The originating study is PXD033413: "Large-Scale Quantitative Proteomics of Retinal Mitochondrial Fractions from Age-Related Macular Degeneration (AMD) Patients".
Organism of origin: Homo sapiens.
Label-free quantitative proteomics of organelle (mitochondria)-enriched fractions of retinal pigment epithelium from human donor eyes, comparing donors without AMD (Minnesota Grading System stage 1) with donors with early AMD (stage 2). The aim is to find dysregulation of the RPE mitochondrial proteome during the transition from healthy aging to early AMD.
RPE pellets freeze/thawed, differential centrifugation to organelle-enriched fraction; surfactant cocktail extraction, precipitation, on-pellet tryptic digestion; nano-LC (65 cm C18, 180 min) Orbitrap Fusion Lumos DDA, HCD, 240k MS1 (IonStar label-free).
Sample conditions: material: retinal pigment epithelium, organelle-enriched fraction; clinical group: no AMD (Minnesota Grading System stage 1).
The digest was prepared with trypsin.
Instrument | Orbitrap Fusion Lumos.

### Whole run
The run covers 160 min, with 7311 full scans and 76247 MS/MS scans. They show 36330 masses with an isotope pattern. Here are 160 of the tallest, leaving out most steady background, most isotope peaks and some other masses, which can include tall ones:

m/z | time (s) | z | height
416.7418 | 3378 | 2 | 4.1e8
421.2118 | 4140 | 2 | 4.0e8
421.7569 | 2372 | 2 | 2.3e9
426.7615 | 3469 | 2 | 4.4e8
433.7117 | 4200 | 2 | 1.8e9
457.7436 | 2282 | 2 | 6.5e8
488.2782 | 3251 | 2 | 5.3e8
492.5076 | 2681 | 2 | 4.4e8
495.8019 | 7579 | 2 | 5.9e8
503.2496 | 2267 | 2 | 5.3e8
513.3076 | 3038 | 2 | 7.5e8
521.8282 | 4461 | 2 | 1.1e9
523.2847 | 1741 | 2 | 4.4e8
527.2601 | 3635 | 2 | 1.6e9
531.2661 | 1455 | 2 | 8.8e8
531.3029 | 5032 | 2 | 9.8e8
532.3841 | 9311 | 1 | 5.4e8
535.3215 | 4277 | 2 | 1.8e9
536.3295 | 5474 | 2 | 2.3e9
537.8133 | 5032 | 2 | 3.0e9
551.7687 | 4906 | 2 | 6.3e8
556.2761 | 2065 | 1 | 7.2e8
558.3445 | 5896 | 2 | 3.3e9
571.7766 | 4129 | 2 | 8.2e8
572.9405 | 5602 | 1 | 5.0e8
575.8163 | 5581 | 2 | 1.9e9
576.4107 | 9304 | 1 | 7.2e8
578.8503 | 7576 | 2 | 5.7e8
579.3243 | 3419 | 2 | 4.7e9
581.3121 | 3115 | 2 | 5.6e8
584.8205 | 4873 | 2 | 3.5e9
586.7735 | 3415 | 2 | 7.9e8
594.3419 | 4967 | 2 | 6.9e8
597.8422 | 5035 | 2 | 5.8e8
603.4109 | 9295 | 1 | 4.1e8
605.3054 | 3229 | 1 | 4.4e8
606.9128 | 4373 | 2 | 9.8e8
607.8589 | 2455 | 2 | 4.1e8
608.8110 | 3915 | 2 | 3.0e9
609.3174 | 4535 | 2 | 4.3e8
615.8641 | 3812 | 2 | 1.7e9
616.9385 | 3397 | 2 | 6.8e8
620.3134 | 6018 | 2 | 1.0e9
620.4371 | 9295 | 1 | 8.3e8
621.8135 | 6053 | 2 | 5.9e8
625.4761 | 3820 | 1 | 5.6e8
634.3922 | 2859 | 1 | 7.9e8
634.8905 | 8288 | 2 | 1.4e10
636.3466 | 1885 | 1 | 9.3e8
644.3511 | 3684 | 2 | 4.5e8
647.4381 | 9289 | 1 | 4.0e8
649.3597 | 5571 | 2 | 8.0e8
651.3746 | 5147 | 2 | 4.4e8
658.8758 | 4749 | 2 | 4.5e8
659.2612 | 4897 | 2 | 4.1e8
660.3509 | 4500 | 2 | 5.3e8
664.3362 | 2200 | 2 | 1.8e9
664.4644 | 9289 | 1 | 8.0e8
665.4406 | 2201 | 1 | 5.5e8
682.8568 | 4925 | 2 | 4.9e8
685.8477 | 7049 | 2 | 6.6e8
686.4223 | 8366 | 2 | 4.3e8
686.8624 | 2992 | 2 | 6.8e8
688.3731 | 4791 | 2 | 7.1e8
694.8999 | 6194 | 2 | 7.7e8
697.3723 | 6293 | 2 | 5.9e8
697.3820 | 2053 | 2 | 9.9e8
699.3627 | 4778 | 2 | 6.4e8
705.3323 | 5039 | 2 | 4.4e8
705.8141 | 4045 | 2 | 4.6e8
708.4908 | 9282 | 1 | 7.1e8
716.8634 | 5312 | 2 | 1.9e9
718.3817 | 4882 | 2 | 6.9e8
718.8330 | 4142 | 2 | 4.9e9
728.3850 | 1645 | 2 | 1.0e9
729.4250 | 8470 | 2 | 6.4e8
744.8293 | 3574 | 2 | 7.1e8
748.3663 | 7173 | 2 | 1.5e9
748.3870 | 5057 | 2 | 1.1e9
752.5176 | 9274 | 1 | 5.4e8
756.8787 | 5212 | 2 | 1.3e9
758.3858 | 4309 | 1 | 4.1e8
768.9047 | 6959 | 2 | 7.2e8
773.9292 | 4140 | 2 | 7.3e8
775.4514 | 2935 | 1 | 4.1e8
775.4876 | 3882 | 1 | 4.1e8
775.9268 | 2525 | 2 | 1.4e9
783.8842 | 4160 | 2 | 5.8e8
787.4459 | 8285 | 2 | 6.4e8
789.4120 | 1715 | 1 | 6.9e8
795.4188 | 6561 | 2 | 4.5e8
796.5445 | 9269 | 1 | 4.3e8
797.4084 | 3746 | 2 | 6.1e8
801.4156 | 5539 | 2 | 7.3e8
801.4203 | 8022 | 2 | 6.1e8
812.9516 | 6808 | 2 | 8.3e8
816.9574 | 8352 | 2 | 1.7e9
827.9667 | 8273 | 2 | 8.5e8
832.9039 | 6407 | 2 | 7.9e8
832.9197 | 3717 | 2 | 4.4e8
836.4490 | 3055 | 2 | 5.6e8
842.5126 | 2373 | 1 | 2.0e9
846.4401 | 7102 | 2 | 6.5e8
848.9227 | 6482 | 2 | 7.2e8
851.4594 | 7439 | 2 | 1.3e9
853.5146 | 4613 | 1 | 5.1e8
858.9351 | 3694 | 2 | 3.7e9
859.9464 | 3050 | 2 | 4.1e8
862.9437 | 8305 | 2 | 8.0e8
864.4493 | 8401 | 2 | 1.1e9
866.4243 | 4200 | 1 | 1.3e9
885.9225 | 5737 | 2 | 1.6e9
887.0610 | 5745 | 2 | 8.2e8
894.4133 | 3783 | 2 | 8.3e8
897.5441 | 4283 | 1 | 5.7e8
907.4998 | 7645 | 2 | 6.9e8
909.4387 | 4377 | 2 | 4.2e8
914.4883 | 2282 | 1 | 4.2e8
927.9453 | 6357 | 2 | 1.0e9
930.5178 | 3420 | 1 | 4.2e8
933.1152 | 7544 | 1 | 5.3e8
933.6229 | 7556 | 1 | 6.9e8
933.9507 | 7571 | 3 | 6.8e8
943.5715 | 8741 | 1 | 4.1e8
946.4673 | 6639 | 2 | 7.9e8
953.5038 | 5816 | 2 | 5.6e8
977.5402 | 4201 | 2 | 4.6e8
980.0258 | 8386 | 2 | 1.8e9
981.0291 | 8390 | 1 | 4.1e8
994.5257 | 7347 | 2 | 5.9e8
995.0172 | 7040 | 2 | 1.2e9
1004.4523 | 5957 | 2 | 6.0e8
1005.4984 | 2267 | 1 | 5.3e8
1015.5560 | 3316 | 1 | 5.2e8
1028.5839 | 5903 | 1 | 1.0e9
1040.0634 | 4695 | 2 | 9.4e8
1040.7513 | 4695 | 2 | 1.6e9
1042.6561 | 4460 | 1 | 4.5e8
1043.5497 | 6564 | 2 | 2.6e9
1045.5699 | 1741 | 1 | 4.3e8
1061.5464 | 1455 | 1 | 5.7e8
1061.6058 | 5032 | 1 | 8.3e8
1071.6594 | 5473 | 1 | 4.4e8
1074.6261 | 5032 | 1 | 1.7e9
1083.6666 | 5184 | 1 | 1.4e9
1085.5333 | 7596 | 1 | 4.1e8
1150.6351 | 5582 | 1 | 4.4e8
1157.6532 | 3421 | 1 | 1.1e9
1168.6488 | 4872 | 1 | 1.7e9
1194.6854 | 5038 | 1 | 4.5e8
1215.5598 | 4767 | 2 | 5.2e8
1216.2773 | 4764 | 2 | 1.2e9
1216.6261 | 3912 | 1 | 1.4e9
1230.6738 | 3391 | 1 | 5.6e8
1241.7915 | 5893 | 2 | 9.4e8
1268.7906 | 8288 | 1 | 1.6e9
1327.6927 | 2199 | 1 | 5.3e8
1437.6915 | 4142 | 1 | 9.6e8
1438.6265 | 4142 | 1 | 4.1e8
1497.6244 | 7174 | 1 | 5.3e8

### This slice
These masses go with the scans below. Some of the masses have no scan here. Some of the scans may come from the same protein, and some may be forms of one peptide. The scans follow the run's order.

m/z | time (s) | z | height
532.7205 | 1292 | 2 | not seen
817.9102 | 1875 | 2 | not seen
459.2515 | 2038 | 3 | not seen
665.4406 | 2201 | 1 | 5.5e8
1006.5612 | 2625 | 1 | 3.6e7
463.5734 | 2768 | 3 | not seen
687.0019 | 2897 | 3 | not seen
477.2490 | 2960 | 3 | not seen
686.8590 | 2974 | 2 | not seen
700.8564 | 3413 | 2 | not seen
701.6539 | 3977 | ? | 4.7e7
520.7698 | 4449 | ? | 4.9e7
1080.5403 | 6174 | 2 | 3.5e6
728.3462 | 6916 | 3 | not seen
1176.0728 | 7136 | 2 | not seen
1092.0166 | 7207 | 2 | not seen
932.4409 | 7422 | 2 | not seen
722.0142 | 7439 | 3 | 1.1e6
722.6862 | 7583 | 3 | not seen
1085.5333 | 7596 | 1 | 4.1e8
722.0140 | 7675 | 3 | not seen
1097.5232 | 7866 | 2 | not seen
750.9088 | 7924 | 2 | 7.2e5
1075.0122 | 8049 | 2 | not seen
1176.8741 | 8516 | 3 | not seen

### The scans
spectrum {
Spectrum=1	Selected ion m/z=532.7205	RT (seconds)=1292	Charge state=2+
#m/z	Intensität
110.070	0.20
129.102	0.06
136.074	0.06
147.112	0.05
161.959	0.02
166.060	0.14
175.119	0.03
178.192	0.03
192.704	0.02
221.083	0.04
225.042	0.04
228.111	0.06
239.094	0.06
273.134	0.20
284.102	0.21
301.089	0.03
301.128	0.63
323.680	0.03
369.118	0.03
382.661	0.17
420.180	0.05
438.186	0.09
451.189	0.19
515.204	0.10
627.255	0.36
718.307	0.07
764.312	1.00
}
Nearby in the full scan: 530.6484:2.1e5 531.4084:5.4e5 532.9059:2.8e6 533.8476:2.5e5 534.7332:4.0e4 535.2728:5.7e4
Marked peaks: 175.119 is y1 +R, 627.255 is y4 +YC[+57.0215]T[+27.9949], 764.312 is y5 +H, 382.661 is y5++, 451.189 is y6++ +H, 301.128 is b2 +YH, 438.186 is b3 +H, 420.180 is b3-H2O, 273.134 is a2, 110.070 is imm(H), 136.074 is imm(Y)
Ranked matches:
#1 YHHYC[+57.0215]T[+27.9949]R (90%)
From: RPE-retinal G protein-coupled receptor (RGR, P47804)

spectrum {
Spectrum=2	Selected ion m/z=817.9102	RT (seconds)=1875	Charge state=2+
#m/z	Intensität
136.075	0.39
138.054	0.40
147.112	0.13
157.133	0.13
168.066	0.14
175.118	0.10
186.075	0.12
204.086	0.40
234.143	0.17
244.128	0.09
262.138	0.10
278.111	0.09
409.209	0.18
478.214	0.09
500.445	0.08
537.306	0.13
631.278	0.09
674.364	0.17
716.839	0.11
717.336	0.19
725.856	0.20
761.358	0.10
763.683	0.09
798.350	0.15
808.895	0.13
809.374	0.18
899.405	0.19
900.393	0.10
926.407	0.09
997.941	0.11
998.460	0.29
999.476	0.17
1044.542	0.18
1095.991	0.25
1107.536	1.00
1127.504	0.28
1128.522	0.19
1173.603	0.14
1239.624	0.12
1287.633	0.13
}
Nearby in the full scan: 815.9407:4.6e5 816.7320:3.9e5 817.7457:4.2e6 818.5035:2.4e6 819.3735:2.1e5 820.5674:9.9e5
Marked peaks: 147.112 is y1 +K, 262.138 is y2 +D, 409.209 is y3 +F, 537.306 is y4 +K, 674.364 is y5 +H, 1044.542 is y8 +EQI, 1173.603 is y9 +E, 1287.633 is y10 +N, 725.856 is y11++ +Y, 761.358 is y12++ +A, 244.128 is y2-H2O, 716.839 is y11-H2O++, 717.336 is y11-NH3++, 157.133 is a2, 808.895 is p-H2O++, 136.075 is imm(Y)
Ranked matches:
#1 LAYNEEQIHKFDK (99%)
From: Serine/threonine-protein kinase TBK1 (TBK1, Q9UHD2)

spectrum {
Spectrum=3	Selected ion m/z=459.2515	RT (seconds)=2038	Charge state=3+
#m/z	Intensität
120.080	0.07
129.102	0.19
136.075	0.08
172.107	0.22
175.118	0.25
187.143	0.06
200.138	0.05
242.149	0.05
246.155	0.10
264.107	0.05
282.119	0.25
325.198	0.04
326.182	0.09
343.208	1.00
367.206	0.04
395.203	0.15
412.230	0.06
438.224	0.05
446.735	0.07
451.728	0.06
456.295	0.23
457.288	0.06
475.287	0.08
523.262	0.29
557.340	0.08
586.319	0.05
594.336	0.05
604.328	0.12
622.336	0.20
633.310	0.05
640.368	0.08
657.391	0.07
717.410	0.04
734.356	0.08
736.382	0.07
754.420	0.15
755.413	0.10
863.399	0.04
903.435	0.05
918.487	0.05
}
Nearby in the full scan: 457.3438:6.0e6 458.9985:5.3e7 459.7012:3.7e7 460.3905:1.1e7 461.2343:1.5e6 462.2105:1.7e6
Marked peaks: 175.118 is y1 +R, 246.155 is y2 +A, 343.208 is y3 +P, 172.107 is y3++, 456.295 is y4 +L, 557.340 is y5 +T, 640.368 is y6 +T[-18.0106], 754.420 is y7 +N, 282.119 is b3 +SGH, 395.203 is b4 +L, 523.262 is b5 +Q, 622.336 is b6 +V, 736.382 is b7 +N, 325.198 is y3-H2O, 326.182 is y3-NH3, 264.107 is b3-H2O, 903.435 is b9-NH3, 451.728 is b9-H2O++, 367.206 is a4, 594.336 is a6, 242.149 is internal LQ
Ranked matches:
#1 SGHLQVNT[-18.0106]TLPAR (85%)
#2 something unlisted (15%)
From: RPE-retinal G protein-coupled receptor (RGR, P47804)

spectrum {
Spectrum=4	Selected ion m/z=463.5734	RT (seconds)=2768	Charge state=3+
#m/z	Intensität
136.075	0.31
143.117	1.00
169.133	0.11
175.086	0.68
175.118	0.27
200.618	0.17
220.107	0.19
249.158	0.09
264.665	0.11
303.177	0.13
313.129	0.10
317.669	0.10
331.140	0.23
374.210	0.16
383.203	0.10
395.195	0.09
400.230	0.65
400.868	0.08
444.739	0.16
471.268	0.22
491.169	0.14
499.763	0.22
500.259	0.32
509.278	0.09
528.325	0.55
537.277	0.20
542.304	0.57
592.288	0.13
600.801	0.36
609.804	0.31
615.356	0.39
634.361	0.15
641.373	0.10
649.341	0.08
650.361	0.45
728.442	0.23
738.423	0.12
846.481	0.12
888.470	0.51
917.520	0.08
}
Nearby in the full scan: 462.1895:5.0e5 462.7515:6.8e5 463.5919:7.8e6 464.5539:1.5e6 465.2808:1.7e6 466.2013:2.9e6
Marked peaks: 175.118 is y1 +R, 528.325 is y4 +PQK, 264.665 is y4++, 615.356 is y5 +S, 728.442 is y6 +L, 888.470 is y7 +C[+57.0215], 444.739 is y7++, 609.804 is y9++ +W[+15.9949]Q, 499.763 is y8-H2O++, 500.259 is y8-NH3++, 600.801 is y9-H2O++, 143.117 is a2, 331.140 is internal W[+15.9949]Q, 491.169 is internal W[+15.9949]QC[+57.0215]
Ranked matches:
#1 GIW[+15.9949]QC[+57.0215]LSPQKR (75%)
#2 something unlisted (25%)
From: RPE-retinal G protein-coupled receptor (RGR, P47804), if the peptide is right

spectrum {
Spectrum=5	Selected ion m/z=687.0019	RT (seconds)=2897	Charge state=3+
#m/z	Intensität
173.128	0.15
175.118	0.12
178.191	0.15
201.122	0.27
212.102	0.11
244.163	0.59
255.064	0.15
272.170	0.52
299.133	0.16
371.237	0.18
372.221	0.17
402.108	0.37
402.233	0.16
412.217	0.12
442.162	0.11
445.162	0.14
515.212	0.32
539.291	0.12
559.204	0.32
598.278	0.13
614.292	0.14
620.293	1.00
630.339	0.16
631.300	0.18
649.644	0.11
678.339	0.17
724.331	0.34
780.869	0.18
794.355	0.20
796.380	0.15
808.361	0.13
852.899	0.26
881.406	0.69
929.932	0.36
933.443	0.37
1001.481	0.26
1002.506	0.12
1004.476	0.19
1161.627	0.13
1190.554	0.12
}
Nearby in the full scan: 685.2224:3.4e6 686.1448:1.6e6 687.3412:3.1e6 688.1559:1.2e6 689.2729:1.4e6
Marked peaks: 244.163 is y2 +PK, 539.291 is y5 +GTH, 796.380 is y7 +QE, 933.443 is y8 +H, 1004.476 is y9 +A, 1190.554 is y10 +W, 631.300 is y11++ +A, 724.331 is y13++ +AD, 780.869 is y14++ +L, 852.899 is y16++ +GS, 881.406 is y17++ +G, 929.932 is y18++ +P, 620.293 is y18+++, 201.122 is b2 +LS, 412.217 is b5 +PGG, 173.128 is a2, 212.102 is internal PGG, 299.133 is internal SPGG
Ranked matches:
#1 LSPGGSLADAWAHQEGTHPK (99%)
From: Serine/threonine-protein kinase TBK1 (TBK1, Q9UHD2)

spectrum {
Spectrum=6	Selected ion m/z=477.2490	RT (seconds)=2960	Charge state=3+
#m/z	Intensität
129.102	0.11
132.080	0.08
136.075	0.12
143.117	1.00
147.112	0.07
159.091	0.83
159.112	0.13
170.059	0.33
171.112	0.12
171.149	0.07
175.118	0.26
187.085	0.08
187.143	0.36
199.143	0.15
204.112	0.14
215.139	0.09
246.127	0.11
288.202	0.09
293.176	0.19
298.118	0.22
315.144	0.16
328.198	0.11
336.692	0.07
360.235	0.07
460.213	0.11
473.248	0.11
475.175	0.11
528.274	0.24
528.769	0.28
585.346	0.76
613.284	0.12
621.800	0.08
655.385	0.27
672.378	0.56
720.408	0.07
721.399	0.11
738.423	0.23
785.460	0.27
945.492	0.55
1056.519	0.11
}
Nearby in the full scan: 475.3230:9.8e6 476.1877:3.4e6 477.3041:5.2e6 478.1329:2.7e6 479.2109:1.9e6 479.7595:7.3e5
Marked peaks: 175.118 is y1 +R, 360.235 is y2 +K[+57.0215], 585.346 is y4 +PQ, 293.176 is y4++, 672.378 is y5 +S, 336.692 is y5++, 785.460 is y6 +L, 945.492 is y7 +C[+57.0215], 473.248 is y7++, 171.112 is b2 +GI, 1056.519 is y8-NH3, 528.274 is y8-H2O++, 528.769 is y8-NH3++, 621.800 is y9-NH3++, 143.117 is a2, 315.144 is internal WQ, 475.175 is internal WQC[+57.0215], 159.091 is imm(W)
Ranked matches:
#1 GIWQC[+57.0215]LSPQK[+57.0215]R (90%)
From: RPE-retinal G protein-coupled receptor (RGR, P47804)

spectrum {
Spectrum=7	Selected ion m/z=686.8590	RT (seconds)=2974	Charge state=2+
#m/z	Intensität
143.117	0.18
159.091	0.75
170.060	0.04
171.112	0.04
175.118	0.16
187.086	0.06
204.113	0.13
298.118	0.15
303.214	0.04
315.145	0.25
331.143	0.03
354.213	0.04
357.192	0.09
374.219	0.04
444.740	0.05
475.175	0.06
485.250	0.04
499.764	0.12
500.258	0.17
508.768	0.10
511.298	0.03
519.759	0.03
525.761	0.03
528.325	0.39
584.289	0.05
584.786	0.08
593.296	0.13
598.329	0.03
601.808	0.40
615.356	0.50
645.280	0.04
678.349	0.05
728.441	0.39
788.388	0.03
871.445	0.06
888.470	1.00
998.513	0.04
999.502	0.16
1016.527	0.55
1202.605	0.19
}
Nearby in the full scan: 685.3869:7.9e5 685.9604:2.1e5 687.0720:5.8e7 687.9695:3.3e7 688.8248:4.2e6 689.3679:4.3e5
Compared with scan 6, this peptide measures about 57.02 Da lighter. Shared peaks include that scan's b2 and y1. Moved by the same mass: scan 6's y2 to 303.214, y4 to 528.325, y5 to 615.356, y6 to 728.441, y7 to 888.470.
Marked peaks: 175.118 is y1 +R, 303.214 is y2 +K, 528.325 is y4 +PQ, 615.356 is y5 +S, 728.441 is y6 +L, 888.470 is y7 +C[+57.0215], 444.740 is y7++, 1016.527 is y8 +Q, 508.768 is y8++, 1202.605 is y9 +W, 601.808 is y9++, 171.112 is b2 +GI, 357.192 is b3 +W, 485.250 is b4 +Q, 645.280 is b5 +C[+57.0215], 511.298 is y4-NH3, 598.329 is y5-NH3, 871.445 is y7-NH3, 998.513 is y8-H2O, 999.502 is y8-NH3, 499.764 is y8-H2O++, 500.258 is y8-NH3++, 593.296 is y9-NH3++, 143.117 is a2, 678.349 is p-NH3++, 315.145 is internal WQ, 354.213 is internal PQK, 475.175 is internal WQC[+57.0215], 159.091 is imm(W)
Ranked matches:
#1 GIWQC[+57.0215]LSPQKR (99%)
From: RPE-retinal G protein-coupled receptor (RGR, P47804)

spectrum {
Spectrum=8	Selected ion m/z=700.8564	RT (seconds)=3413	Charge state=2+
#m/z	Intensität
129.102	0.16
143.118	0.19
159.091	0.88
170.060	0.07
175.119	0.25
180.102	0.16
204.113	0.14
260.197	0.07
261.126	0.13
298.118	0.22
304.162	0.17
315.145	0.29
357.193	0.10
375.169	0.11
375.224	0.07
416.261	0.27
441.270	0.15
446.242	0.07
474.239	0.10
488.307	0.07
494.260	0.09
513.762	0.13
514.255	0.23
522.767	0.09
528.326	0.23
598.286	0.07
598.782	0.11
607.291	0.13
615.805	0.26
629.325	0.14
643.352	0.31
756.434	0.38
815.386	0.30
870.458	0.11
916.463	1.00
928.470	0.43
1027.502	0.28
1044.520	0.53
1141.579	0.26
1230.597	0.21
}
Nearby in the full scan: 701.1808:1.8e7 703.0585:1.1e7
Against scan 7, this peptide measures about 27.99 Da heavier. Shared peaks include scan 7's b3, y1 and y4. Moved by the same mass, divided by the ion's charge: that scan's y5 to 643.352, y6 to 756.434, y7 to 916.463, y8 to 1044.520, y8++ to 522.767.
Marked peaks: 175.119 is y1 +R, 528.326 is y4 +PQK, 643.352 is y5 +S[+27.9949], 756.434 is y6 +L, 916.463 is y7 +C[+57.0215], 1044.520 is y8 +Q, 522.767 is y8++, 1230.597 is y9 +W, 615.805 is y9++, 357.193 is b3 +GIW, 1027.502 is y8-NH3, 513.762 is y8-H2O++, 514.255 is y8-NH3++, 607.291 is y9-NH3++, 143.118 is a2, 315.145 is internal WQ, 159.091 is imm(W)
Ranked matches:
#1 GIWQC[+57.0215]LS[+27.9949]PQKR (90%)
From: RPE-retinal G protein-coupled receptor (RGR, P47804)

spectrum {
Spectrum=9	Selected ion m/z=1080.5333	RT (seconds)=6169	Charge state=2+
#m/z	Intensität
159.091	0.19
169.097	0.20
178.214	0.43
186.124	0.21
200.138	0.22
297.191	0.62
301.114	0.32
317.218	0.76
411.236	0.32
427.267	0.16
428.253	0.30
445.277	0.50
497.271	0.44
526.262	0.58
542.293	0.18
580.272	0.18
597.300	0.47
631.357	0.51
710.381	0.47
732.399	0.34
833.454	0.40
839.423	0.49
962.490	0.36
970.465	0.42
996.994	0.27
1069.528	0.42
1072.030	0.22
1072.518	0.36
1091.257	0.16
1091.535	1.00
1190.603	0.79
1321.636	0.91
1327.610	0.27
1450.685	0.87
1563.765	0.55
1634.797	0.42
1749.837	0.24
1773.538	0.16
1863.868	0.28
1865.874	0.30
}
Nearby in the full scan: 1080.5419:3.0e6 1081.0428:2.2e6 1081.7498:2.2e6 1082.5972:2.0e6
Marked peaks: 317.218 is y3 +GLK, 445.277 is y4 +Q, 631.357 is y5 +W, 732.399 is y6 +T, 833.454 is y7 +T, 962.490 is y8 +E, 1091.535 is y9 +E, 1190.603 is y10 +V, 1321.636 is y11 +M, 1450.685 is y12 +E, 1563.765 is y13 +L, 1634.797 is y14 +A, 1749.837 is y15 +D, 1863.868 is y16 +N, 169.097 is b2 +PA, 297.191 is b3 +K, 411.236 is b4 +N, 526.262 is b5 +D, 597.300 is b6 +A, 710.381 is b7 +L, 839.423 is b8 +E, 970.465 is b9 +M, 1069.528 is b10 +V, 1327.610 is b12 +EE, 427.267 is y4-H2O, 428.253 is y4-NH3, 580.272 is b6-NH3, 1072.030 is p-NH3++, 200.138 is internal AK, 301.114 is internal NDA, 159.091 is imm(W)
Ranked matches:
#1 PAKNDALEMVEETTWQGLK (98%)
From: Very long-chain specific acyl-CoA dehydrogenase, mitochondrial (ACADVL, P49748)

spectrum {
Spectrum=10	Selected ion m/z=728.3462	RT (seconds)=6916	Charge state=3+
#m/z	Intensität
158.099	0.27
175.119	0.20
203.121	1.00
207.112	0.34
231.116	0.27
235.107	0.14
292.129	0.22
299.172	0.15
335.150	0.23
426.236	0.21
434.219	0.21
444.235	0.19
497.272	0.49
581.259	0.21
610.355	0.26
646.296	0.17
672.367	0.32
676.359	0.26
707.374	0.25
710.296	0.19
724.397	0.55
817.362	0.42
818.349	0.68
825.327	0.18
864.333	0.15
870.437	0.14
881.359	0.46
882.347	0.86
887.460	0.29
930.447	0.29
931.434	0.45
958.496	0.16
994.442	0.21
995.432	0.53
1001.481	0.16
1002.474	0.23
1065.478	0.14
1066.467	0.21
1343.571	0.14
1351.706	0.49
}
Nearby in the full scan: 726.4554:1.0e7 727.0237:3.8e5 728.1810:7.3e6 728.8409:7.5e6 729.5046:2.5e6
Marked peaks: 175.119 is y1 +R, 335.150 is y2 +C[+57.0215], 434.219 is y3 +V, 581.259 is y4 +M[+15.9949], 710.296 is y5 +E, 825.327 is y6 +N[+0.9840], 882.347 is y7 +G, 995.432 is y8 +L, 1066.467 is y9 +A, 1343.571 is y11 +NY, 231.116 is b2 +MV, 646.296 is y5-CH4SO, 818.349 is y7-CH4SO, 864.333 is y7-H2O, 931.434 is y8-CH4SO, 1002.474 is y9-CH4SO, 203.121 is a2, 299.172 is internal INA, 426.236 is internal PTIN, 497.272 is internal PTINA, 610.355 is internal PTINAI
Ranked matches:
#1 MVPTINAINYALGN[+0.9840]EM[+15.9949]VC[+57.0215]R (85%)
#2 MVPTINAIN[+0.9840]YALGNEM[+15.9949]VC[+57.0215]R (15%)
From: RPE-retinal G protein-coupled receptor (RGR, P47804)

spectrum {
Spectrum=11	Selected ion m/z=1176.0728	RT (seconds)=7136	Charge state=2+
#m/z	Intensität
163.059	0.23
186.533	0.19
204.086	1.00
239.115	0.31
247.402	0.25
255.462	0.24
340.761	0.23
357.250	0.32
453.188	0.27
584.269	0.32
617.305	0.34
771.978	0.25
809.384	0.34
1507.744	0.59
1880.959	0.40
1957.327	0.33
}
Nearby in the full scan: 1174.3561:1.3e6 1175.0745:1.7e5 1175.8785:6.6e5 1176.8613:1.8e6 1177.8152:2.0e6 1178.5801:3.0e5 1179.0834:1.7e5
Marked peaks: 809.384 is y7, 1507.744 is y14, 1880.959 is y17 +PIY, 239.115 is b2 +HT, 453.188 is b4-H2O
Ranked matches:
#1 HTMTPIYPSSNTLVEMTLGMK (60%)
#2 something unlisted (40%)
From: Serine/threonine-protein kinase TBK1 (TBK1, Q9UHD2), if the peptide is right

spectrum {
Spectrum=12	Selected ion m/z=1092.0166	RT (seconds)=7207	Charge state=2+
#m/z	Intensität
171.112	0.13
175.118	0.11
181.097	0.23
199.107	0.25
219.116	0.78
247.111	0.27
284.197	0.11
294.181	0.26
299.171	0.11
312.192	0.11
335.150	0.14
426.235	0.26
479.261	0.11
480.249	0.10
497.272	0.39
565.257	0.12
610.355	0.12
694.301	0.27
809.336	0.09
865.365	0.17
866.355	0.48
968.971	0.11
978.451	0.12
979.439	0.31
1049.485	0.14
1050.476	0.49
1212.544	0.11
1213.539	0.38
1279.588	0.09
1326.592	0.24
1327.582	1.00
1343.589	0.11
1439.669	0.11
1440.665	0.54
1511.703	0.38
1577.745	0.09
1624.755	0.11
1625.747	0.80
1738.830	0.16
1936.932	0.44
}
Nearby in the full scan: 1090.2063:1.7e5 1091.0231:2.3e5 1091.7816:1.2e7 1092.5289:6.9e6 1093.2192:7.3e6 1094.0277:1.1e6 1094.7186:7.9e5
Marked peaks: 175.118 is y1 +R, 335.150 is y2 +C[+57.0215], 565.257 is y4 +MV, 694.301 is y5 +E, 809.336 is y6 +N[+0.9840], 866.355 is y7 +G, 979.439 is y8 +L, 1050.476 is y9 +A, 1213.539 is y10 +Y, 1327.582 is y11 +N, 1440.665 is y12 +I, 1511.703 is y13 +A, 1625.747 is y14 +N, 1738.830 is y15 +I, 1936.932 is y17 +PT, 968.971 is y17++, 247.111 is b2 +M[+15.9949]V, 219.116 is a2, 171.112 is internal LG, 181.097 is internal PT-H2O, 199.107 is internal PT, 294.181 is internal PTI-H2O, 299.171 is internal INA, 312.192 is internal PTI, 426.235 is internal PTIN, 497.272 is internal PTINA, 610.355 is internal PTINAI
Ranked matches:
#1 M[+15.9949]VPTINAINYALGN[+0.9840]EMVC[+57.0215]R (99%)
From: RPE-retinal G protein-coupled receptor (RGR, P47804)

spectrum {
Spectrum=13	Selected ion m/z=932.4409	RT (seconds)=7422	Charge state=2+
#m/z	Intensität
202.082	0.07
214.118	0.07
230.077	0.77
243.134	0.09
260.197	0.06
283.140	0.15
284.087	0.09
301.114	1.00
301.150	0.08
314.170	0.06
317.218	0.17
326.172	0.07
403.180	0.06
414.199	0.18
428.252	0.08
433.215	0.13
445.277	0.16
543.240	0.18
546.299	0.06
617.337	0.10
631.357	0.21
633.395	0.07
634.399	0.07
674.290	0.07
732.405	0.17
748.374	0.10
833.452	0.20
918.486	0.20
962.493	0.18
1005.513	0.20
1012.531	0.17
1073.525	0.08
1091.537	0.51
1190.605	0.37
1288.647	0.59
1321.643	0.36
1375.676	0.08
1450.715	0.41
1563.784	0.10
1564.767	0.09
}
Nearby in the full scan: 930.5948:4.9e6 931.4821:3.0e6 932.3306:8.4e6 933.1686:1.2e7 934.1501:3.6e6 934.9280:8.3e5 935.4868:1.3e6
Against scan 9, this peptide measures about 296.18 Da lighter. Shared peaks include that scan's y5, y6, y7, y8, y9, y10, y11 and y13. Shifted by that mass: that scan's b5 to 230.077 (b2 here), b6 to 301.114 (b3 here), b7 to 414.199 (b4 here), b8 to 543.240 (b5 here).
Marked peaks: 260.197 is y2 +LK, 317.218 is y3 +G, 445.277 is y4 +Q, 631.357 is y5 +W, 732.405 is y6 +T, 833.452 is y7 +T, 962.493 is y8 +E, 1091.537 is y9 +E, 1190.605 is y10 +V, 1321.643 is y11 +M, 1563.784 is y13 +LE, 230.077 is b2 +ND, 301.114 is b3 +A, 414.199 is b4 +L, 543.240 is b5 +E, 428.252 is y4-NH3, 1073.525 is y9-H2O, 284.087 is b3-NH3, 202.082 is a2, 243.134 is internal LE, 314.170 is internal ALE
Ranked matches:
#1 NDALEMVEETTWQGLK (99%)
From: Very long-chain specific acyl-CoA dehydrogenase, mitochondrial (ACADVL, P49748)

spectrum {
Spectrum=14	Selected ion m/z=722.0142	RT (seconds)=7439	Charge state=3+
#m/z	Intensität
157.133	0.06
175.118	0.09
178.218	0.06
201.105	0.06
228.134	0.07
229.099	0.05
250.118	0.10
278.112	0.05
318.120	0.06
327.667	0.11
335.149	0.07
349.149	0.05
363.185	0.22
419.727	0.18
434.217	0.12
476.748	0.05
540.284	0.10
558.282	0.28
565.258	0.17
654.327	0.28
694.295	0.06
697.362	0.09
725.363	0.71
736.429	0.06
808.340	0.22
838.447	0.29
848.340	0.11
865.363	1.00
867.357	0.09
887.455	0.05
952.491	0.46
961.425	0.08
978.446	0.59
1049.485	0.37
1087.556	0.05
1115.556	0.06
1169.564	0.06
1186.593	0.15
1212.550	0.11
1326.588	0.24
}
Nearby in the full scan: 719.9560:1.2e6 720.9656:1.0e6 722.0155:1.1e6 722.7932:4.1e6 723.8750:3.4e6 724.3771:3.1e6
Compared with scan 10, the neutral mass is about 19.00 Da lighter. The peaks in common include that scan's y1, y2 and y3.
Marked peaks: 175.118 is y1 +R, 335.149 is y2 +C[+57.0215], 434.217 is y3 +V, 565.258 is y4 +M, 694.295 is y5 +E, 808.340 is y6 +N, 865.363 is y7 +G, 978.446 is y8 +L, 1049.485 is y9 +A, 1212.550 is y10 +Y, 1326.588 is y11 +N, 540.284 is b5, 654.327 is b6 +N, 725.363 is b7 +A, 838.447 is b8 +I, 952.491 is b9 +N, 1115.556 is b10 +Y, 1186.593 is b11 +A, 318.120 is y2-NH3, 848.340 is y7-NH3, 961.425 is y8-NH3, 229.099 is b2-H2O, 1169.564 is b11-NH3, 1087.556 is a10, 228.134 is internal IN, 250.118 is internal NY-CO, 278.112 is internal NY, 349.149 is internal NYA
Ranked matches:
#1 M[+15.9949]VPT[-18.0106]INAINYALGNEMVC[+57.0215]R (75%)
#2 something unlisted (25%)
From: RPE-retinal G protein-coupled receptor (RGR, P47804), if the peptide is right

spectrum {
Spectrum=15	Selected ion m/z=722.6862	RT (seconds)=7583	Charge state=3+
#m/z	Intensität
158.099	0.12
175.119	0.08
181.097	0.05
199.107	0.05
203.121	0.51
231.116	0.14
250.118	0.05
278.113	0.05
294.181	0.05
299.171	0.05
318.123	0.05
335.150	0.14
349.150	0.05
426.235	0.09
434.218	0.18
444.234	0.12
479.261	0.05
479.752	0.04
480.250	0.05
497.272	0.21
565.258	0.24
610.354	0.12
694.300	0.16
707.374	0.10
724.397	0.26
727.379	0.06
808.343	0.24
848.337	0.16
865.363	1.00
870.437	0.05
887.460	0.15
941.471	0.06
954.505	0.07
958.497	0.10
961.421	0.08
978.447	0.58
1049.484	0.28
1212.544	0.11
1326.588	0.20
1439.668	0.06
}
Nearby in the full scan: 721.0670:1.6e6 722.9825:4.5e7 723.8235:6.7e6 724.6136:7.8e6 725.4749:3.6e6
Relative to scan 10, the neutral mass is about 16.98 Da lighter. Recurring here: scan 10's b2, y1, y2 and y3. Moved by the same mass: scan 10's y6 to 808.343, y7 to 865.363, y8 to 978.447, y9 to 1049.484, y11 to 1326.588.
Marked peaks: 175.119 is y1 +R, 335.150 is y2 +C[+57.0215], 434.218 is y3 +V, 565.258 is y4 +M, 694.300 is y5 +E, 808.343 is y6 +N, 865.363 is y7 +G, 978.447 is y8 +L, 1049.484 is y9 +A, 1212.544 is y10 +Y, 1326.588 is y11 +N, 1439.668 is y12 +I, 231.116 is b2 +MV, 727.379 is b7, 954.505 is b9 +IN, 318.123 is y2-NH3, 848.337 is y7-NH3, 961.421 is y8-NH3, 203.121 is a2, 181.097 is internal PT-H2O, 199.107 is internal PT, 250.118 is internal NY-CO, 278.113 is internal NY, 299.171 is internal INA, 349.150 is internal NYA, 426.235 is internal PTIN, 497.272 is internal PTINA, 610.354 is internal PTINAI
Ranked matches:
#1 MVPTINAINYALGNEMVC[+57.0215]R (99%)
From: RPE-retinal G protein-coupled receptor (RGR, P47804)

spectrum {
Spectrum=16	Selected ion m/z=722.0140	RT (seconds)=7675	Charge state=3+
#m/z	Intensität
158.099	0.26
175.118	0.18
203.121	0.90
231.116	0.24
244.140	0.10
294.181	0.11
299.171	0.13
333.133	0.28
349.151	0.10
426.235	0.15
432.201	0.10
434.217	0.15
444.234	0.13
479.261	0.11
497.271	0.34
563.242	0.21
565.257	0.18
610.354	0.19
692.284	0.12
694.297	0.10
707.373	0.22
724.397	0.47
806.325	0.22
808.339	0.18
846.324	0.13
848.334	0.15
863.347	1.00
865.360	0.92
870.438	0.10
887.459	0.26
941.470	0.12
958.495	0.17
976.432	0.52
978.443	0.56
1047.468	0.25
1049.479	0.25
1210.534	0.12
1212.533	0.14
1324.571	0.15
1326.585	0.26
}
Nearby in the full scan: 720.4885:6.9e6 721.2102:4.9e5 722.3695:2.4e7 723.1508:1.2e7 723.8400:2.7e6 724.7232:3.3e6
Relative to scan 15, the neutral mass is about 2.02 Da lighter. Recurring here: that scan's b2, y1 and y3. Shifted by that mass: that scan's y5 to 692.284, y6 to 806.325, y7 to 863.347, y8 to 976.432, y9 to 1047.468.
Marked peaks: 175.118 is y1 +R, 434.217 is y3 +VC[+57.0215], 692.284 is y5 +E[-18.0106]M[+15.9949], 806.325 is y6 +N, 863.347 is y7 +G, 976.432 is y8 +L, 1047.468 is y9 +A, 1210.534 is y10 +Y, 1324.571 is y11 +N, 231.116 is b2 +MV, 563.242 is y4-H2O, 846.324 is y7-NH3, 203.121 is a2, 299.171 is internal INA, 349.151 is internal NYA, 426.235 is internal PTIN, 497.271 is internal PTINA, 610.354 is internal PTINAI
Ranked matches:
#1 MVPTINAINYALGNE[-18.0106]M[+15.9949]VC[+57.0215]R (85%)
#2 something unlisted (15%)
From: RPE-retinal G protein-coupled receptor (RGR, P47804)

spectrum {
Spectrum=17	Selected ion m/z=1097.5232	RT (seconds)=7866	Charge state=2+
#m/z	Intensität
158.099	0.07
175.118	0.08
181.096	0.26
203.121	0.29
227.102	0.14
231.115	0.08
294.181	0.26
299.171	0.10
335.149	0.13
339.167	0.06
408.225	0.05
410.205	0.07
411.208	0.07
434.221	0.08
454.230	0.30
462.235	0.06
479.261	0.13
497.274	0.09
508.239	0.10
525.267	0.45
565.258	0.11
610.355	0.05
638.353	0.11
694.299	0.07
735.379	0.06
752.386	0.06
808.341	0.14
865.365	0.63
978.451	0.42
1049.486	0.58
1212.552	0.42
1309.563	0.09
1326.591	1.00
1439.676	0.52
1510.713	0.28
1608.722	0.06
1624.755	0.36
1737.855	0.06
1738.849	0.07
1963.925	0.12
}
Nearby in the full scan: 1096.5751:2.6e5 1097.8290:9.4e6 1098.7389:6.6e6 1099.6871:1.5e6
Against scan 15, the neutral mass is about 28.00 Da heavier. Recurring here: that scan's y5, y6, y7, y8, y9, y10, y11 and y12.
Marked peaks: 175.118 is y1 +R, 335.149 is y2 +C[+57.0215], 434.221 is y3 +V, 565.258 is y4 +M, 694.299 is y5 +E, 808.341 is y6 +N, 865.365 is y7 +G, 978.451 is y8 +L, 1049.486 is y9 +A, 1212.552 is y10 +Y, 1326.591 is y11 +N, 1439.676 is y12 +I, 1510.713 is y13 +A, 1624.755 is y14 +N, 1737.855 is y15 +I, 1963.925 is y17 +PT[+27.9949], 231.115 is b2 +MV, 1309.563 is y11-NH3, 203.121 is a2, 227.102 is internal PT[+27.9949], 299.171 is internal INA, 454.230 is internal PT[+27.9949]IN, 462.235 is internal AINY, 525.267 is internal PT[+27.9949]INA, 638.353 is internal PT[+27.9949]INAI, 1738.849 is y15 13C
Ranked matches:
#1 MVPT[+27.9949]INAINYALGNEMVC[+57.0215]R (85%)
#2 something unlisted (15%)
From: RPE-retinal G protein-coupled receptor (RGR, P47804)

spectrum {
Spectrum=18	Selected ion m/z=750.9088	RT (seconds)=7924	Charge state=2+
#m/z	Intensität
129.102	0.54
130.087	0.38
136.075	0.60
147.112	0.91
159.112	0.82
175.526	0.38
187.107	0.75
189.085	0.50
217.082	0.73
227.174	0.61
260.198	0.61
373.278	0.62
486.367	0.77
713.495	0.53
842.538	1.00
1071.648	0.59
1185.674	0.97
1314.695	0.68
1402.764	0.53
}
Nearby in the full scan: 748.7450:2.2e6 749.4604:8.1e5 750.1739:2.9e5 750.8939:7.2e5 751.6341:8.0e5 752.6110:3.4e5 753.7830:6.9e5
Marked peaks: 147.112 is y1 +K, 260.198 is y2 +I, 373.278 is y3 +L, 486.367 is y4 +L, 713.495 is y6 +NL, 842.538 is y7 +E, 1185.674 is y10 +DDL, 1314.695 is y11 +E, 187.107 is b2 +VS, 129.102 is y1-H2O, 130.087 is y1-NH3, 159.112 is a2, 217.082 is internal SE, 227.174 is internal LL
Ranked matches:
#1 VSEDDLENLLLIK (99%)
From: 24-hydroxycholesterol 7-alpha-hydroxylase (CYP39A1, Q9NYL5)

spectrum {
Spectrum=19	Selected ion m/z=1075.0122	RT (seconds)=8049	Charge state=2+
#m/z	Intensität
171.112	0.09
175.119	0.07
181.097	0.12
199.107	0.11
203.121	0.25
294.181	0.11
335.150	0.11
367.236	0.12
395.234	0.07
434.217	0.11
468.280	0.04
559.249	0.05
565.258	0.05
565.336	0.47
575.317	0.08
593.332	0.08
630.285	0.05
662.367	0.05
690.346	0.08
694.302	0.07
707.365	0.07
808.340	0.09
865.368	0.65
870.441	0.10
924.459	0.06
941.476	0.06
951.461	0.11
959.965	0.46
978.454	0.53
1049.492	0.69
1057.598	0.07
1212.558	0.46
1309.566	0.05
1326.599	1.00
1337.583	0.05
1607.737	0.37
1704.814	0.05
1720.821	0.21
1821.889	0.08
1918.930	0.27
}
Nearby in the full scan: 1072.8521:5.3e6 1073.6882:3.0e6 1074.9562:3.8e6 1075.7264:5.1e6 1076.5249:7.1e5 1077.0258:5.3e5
Compared with scan 15, this peptide measures about 17.03 Da lighter. Shared peaks include scan 15's y4, y5, y6, y7, y8, y9, y10 and y11.
Marked peaks: 175.119 is y1 +R, 335.150 is y2 +C[+57.0215], 434.217 is y3 +V, 565.258 is y4 +M, 694.302 is y5 +E, 808.340 is y6 +N, 865.368 is y7 +G, 978.454 is y8 +L, 1049.492 is y9 +A, 1212.558 is y10 +Y, 1326.599 is y11 +N, 1607.737 is y14 +N[-17.0265]AI, 1720.821 is y15 +I, 1821.889 is y16 +T, 1918.930 is y17 +P, 959.965 is y17++, 1309.566 is y11-NH3, 951.461 is y17-NH3++, 203.121 is a2, 171.112 is internal LG, 181.097 is internal PT-H2O, 199.107 is internal PT, 593.332 is internal PTIN[-17.0265]AI
Ranked matches:
#1 MVPTIN[-17.0265]AINYALGNEMVC[+57.0215]R (70%)
#2 something unlisted (30%)
From: RPE-retinal G protein-coupled receptor (RGR, P47804), if the peptide is right

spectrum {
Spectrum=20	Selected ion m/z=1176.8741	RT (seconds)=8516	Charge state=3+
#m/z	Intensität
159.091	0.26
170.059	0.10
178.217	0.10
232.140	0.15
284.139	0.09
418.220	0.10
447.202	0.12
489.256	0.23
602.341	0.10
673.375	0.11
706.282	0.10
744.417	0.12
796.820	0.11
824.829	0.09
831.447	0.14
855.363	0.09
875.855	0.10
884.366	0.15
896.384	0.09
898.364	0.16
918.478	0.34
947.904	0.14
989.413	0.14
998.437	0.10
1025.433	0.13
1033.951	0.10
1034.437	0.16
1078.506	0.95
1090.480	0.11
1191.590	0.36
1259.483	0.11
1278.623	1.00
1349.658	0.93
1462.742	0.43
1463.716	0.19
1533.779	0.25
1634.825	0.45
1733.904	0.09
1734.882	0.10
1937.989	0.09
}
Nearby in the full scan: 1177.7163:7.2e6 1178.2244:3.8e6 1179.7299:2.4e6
Marked peaks: 232.140 is y2 +GR, 418.220 is y3 +W, 489.256 is y4 +A, 602.341 is y5 +I, 673.375 is y6 +A, 744.417 is y7 +A, 831.447 is y8 +S, 918.478 is y9 +S, 1078.506 is y10 +C[+57.0215], 1191.590 is y11 +I, 1278.623 is y12 +S, 1349.658 is y13 +A, 1462.742 is y14 +L, 1533.779 is y15 +A, 1634.825 is y16 +T, 1733.904 is y17 +V, 1937.989 is y19 +GF, 284.139 is b2 +WP, 447.202 is b3 +Y, 706.282 is b6 +GSD, 1259.483 is b11, 824.829 is b15++, 898.364 is b16++ +F, 947.904 is b17++ +V, 1033.951 is b19++ +TA, 1090.480 is b20++ +L, 989.413 is b18-H2O++, 1025.433 is b19-NH3++, 159.091 is imm(W)
Ranked matches:
#1 WPYGSDGC[+57.0215]QAHGFQGFVTALASIC[+57.0215]SSAAIAWGR (99%)
From: RPE-retinal G protein-coupled receptor (RGR, P47804)

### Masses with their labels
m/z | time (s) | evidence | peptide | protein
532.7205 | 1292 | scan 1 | YHHYC[+57.0215]T[+27.9949]R | RGR
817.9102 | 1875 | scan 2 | LAYNEEQIHKFDK | TBK1
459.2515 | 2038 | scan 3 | SGHLQVNT[-18.0106]TLPAR | RGR
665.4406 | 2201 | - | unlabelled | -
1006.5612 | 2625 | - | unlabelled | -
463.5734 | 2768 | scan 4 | GIW[+15.9949]QC[+57.0215]LSPQKR (uncertain) | RGR, if the peptide is right
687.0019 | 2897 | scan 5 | LSPGGSLADAWAHQEGTHPK | TBK1
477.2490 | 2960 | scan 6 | GIWQC[+57.0215]LSPQK[+57.0215]R | RGR
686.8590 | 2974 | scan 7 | GIWQC[+57.0215]LSPQKR | RGR
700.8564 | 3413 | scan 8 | GIWQC[+57.0215]LS[+27.9949]PQKR | RGR
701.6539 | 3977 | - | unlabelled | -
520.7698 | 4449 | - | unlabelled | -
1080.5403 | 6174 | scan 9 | PAKNDALEMVEETTWQGLK | ACADVL
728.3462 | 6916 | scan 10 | MVPTINAINYALGN[+0.9840]EM[+15.9949]VC[+57.0215]R (site uncertain) | RGR
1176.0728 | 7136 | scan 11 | HTMTPIYPSSNTLVEMTLGMK (uncertain) | TBK1, if the peptide is right
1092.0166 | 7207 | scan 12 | M[+15.9949]VPTINAINYALGN[+0.9840]EMVC[+57.0215]R | RGR
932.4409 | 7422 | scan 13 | NDALEMVEETTWQGLK | ACADVL
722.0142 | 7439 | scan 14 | M[+15.9949]VPT[-18.0106]INAINYALGNEMVC[+57.0215]R (uncertain) | RGR, if the peptide is right
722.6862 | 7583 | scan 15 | MVPTINAINYALGNEMVC[+57.0215]R | RGR
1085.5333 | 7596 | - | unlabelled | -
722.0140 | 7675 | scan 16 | MVPTINAINYALGNE[-18.0106]M[+15.9949]VC[+57.0215]R | RGR
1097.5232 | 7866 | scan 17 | MVPT[+27.9949]INAINYALGNEMVC[+57.0215]R | RGR
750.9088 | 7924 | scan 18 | VSEDDLENLLLIK | CYP39A1
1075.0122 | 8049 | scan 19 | MVPTIN[-17.0265]AINYALGNEMVC[+57.0215]R (uncertain) | RGR, if the peptide is right
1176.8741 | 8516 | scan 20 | WPYGSDGC[+57.0215]QAHGFQGFVTALASIC[+57.0215]SSAAIAWGR | RGR

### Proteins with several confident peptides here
- Scans 1, 3, 6, 7, 8, 10, 12, 15, 16, 17 and 20: 5 peptides of RPE-retinal G protein-coupled receptor (RGR, P47804). These scans cover residues 81-120, 206-218 and 256-285 of its 291 residues. Scans 4, 14 and 19 may belong here too.
- Scans 2 and 5: 2 peptides of Serine/threonine-protein kinase TBK1 (TBK1, Q9UHD2). These scans cover residues 526-545 and 575-587 of its 729 residues. Scan 11 may belong here too.
- Scans 9 and 13: 2 peptides of Very long-chain specific acyl-CoA dehydrogenase, mitochondrial (ACADVL, P49748). These scans cover residues 119-137 of its 655 residues.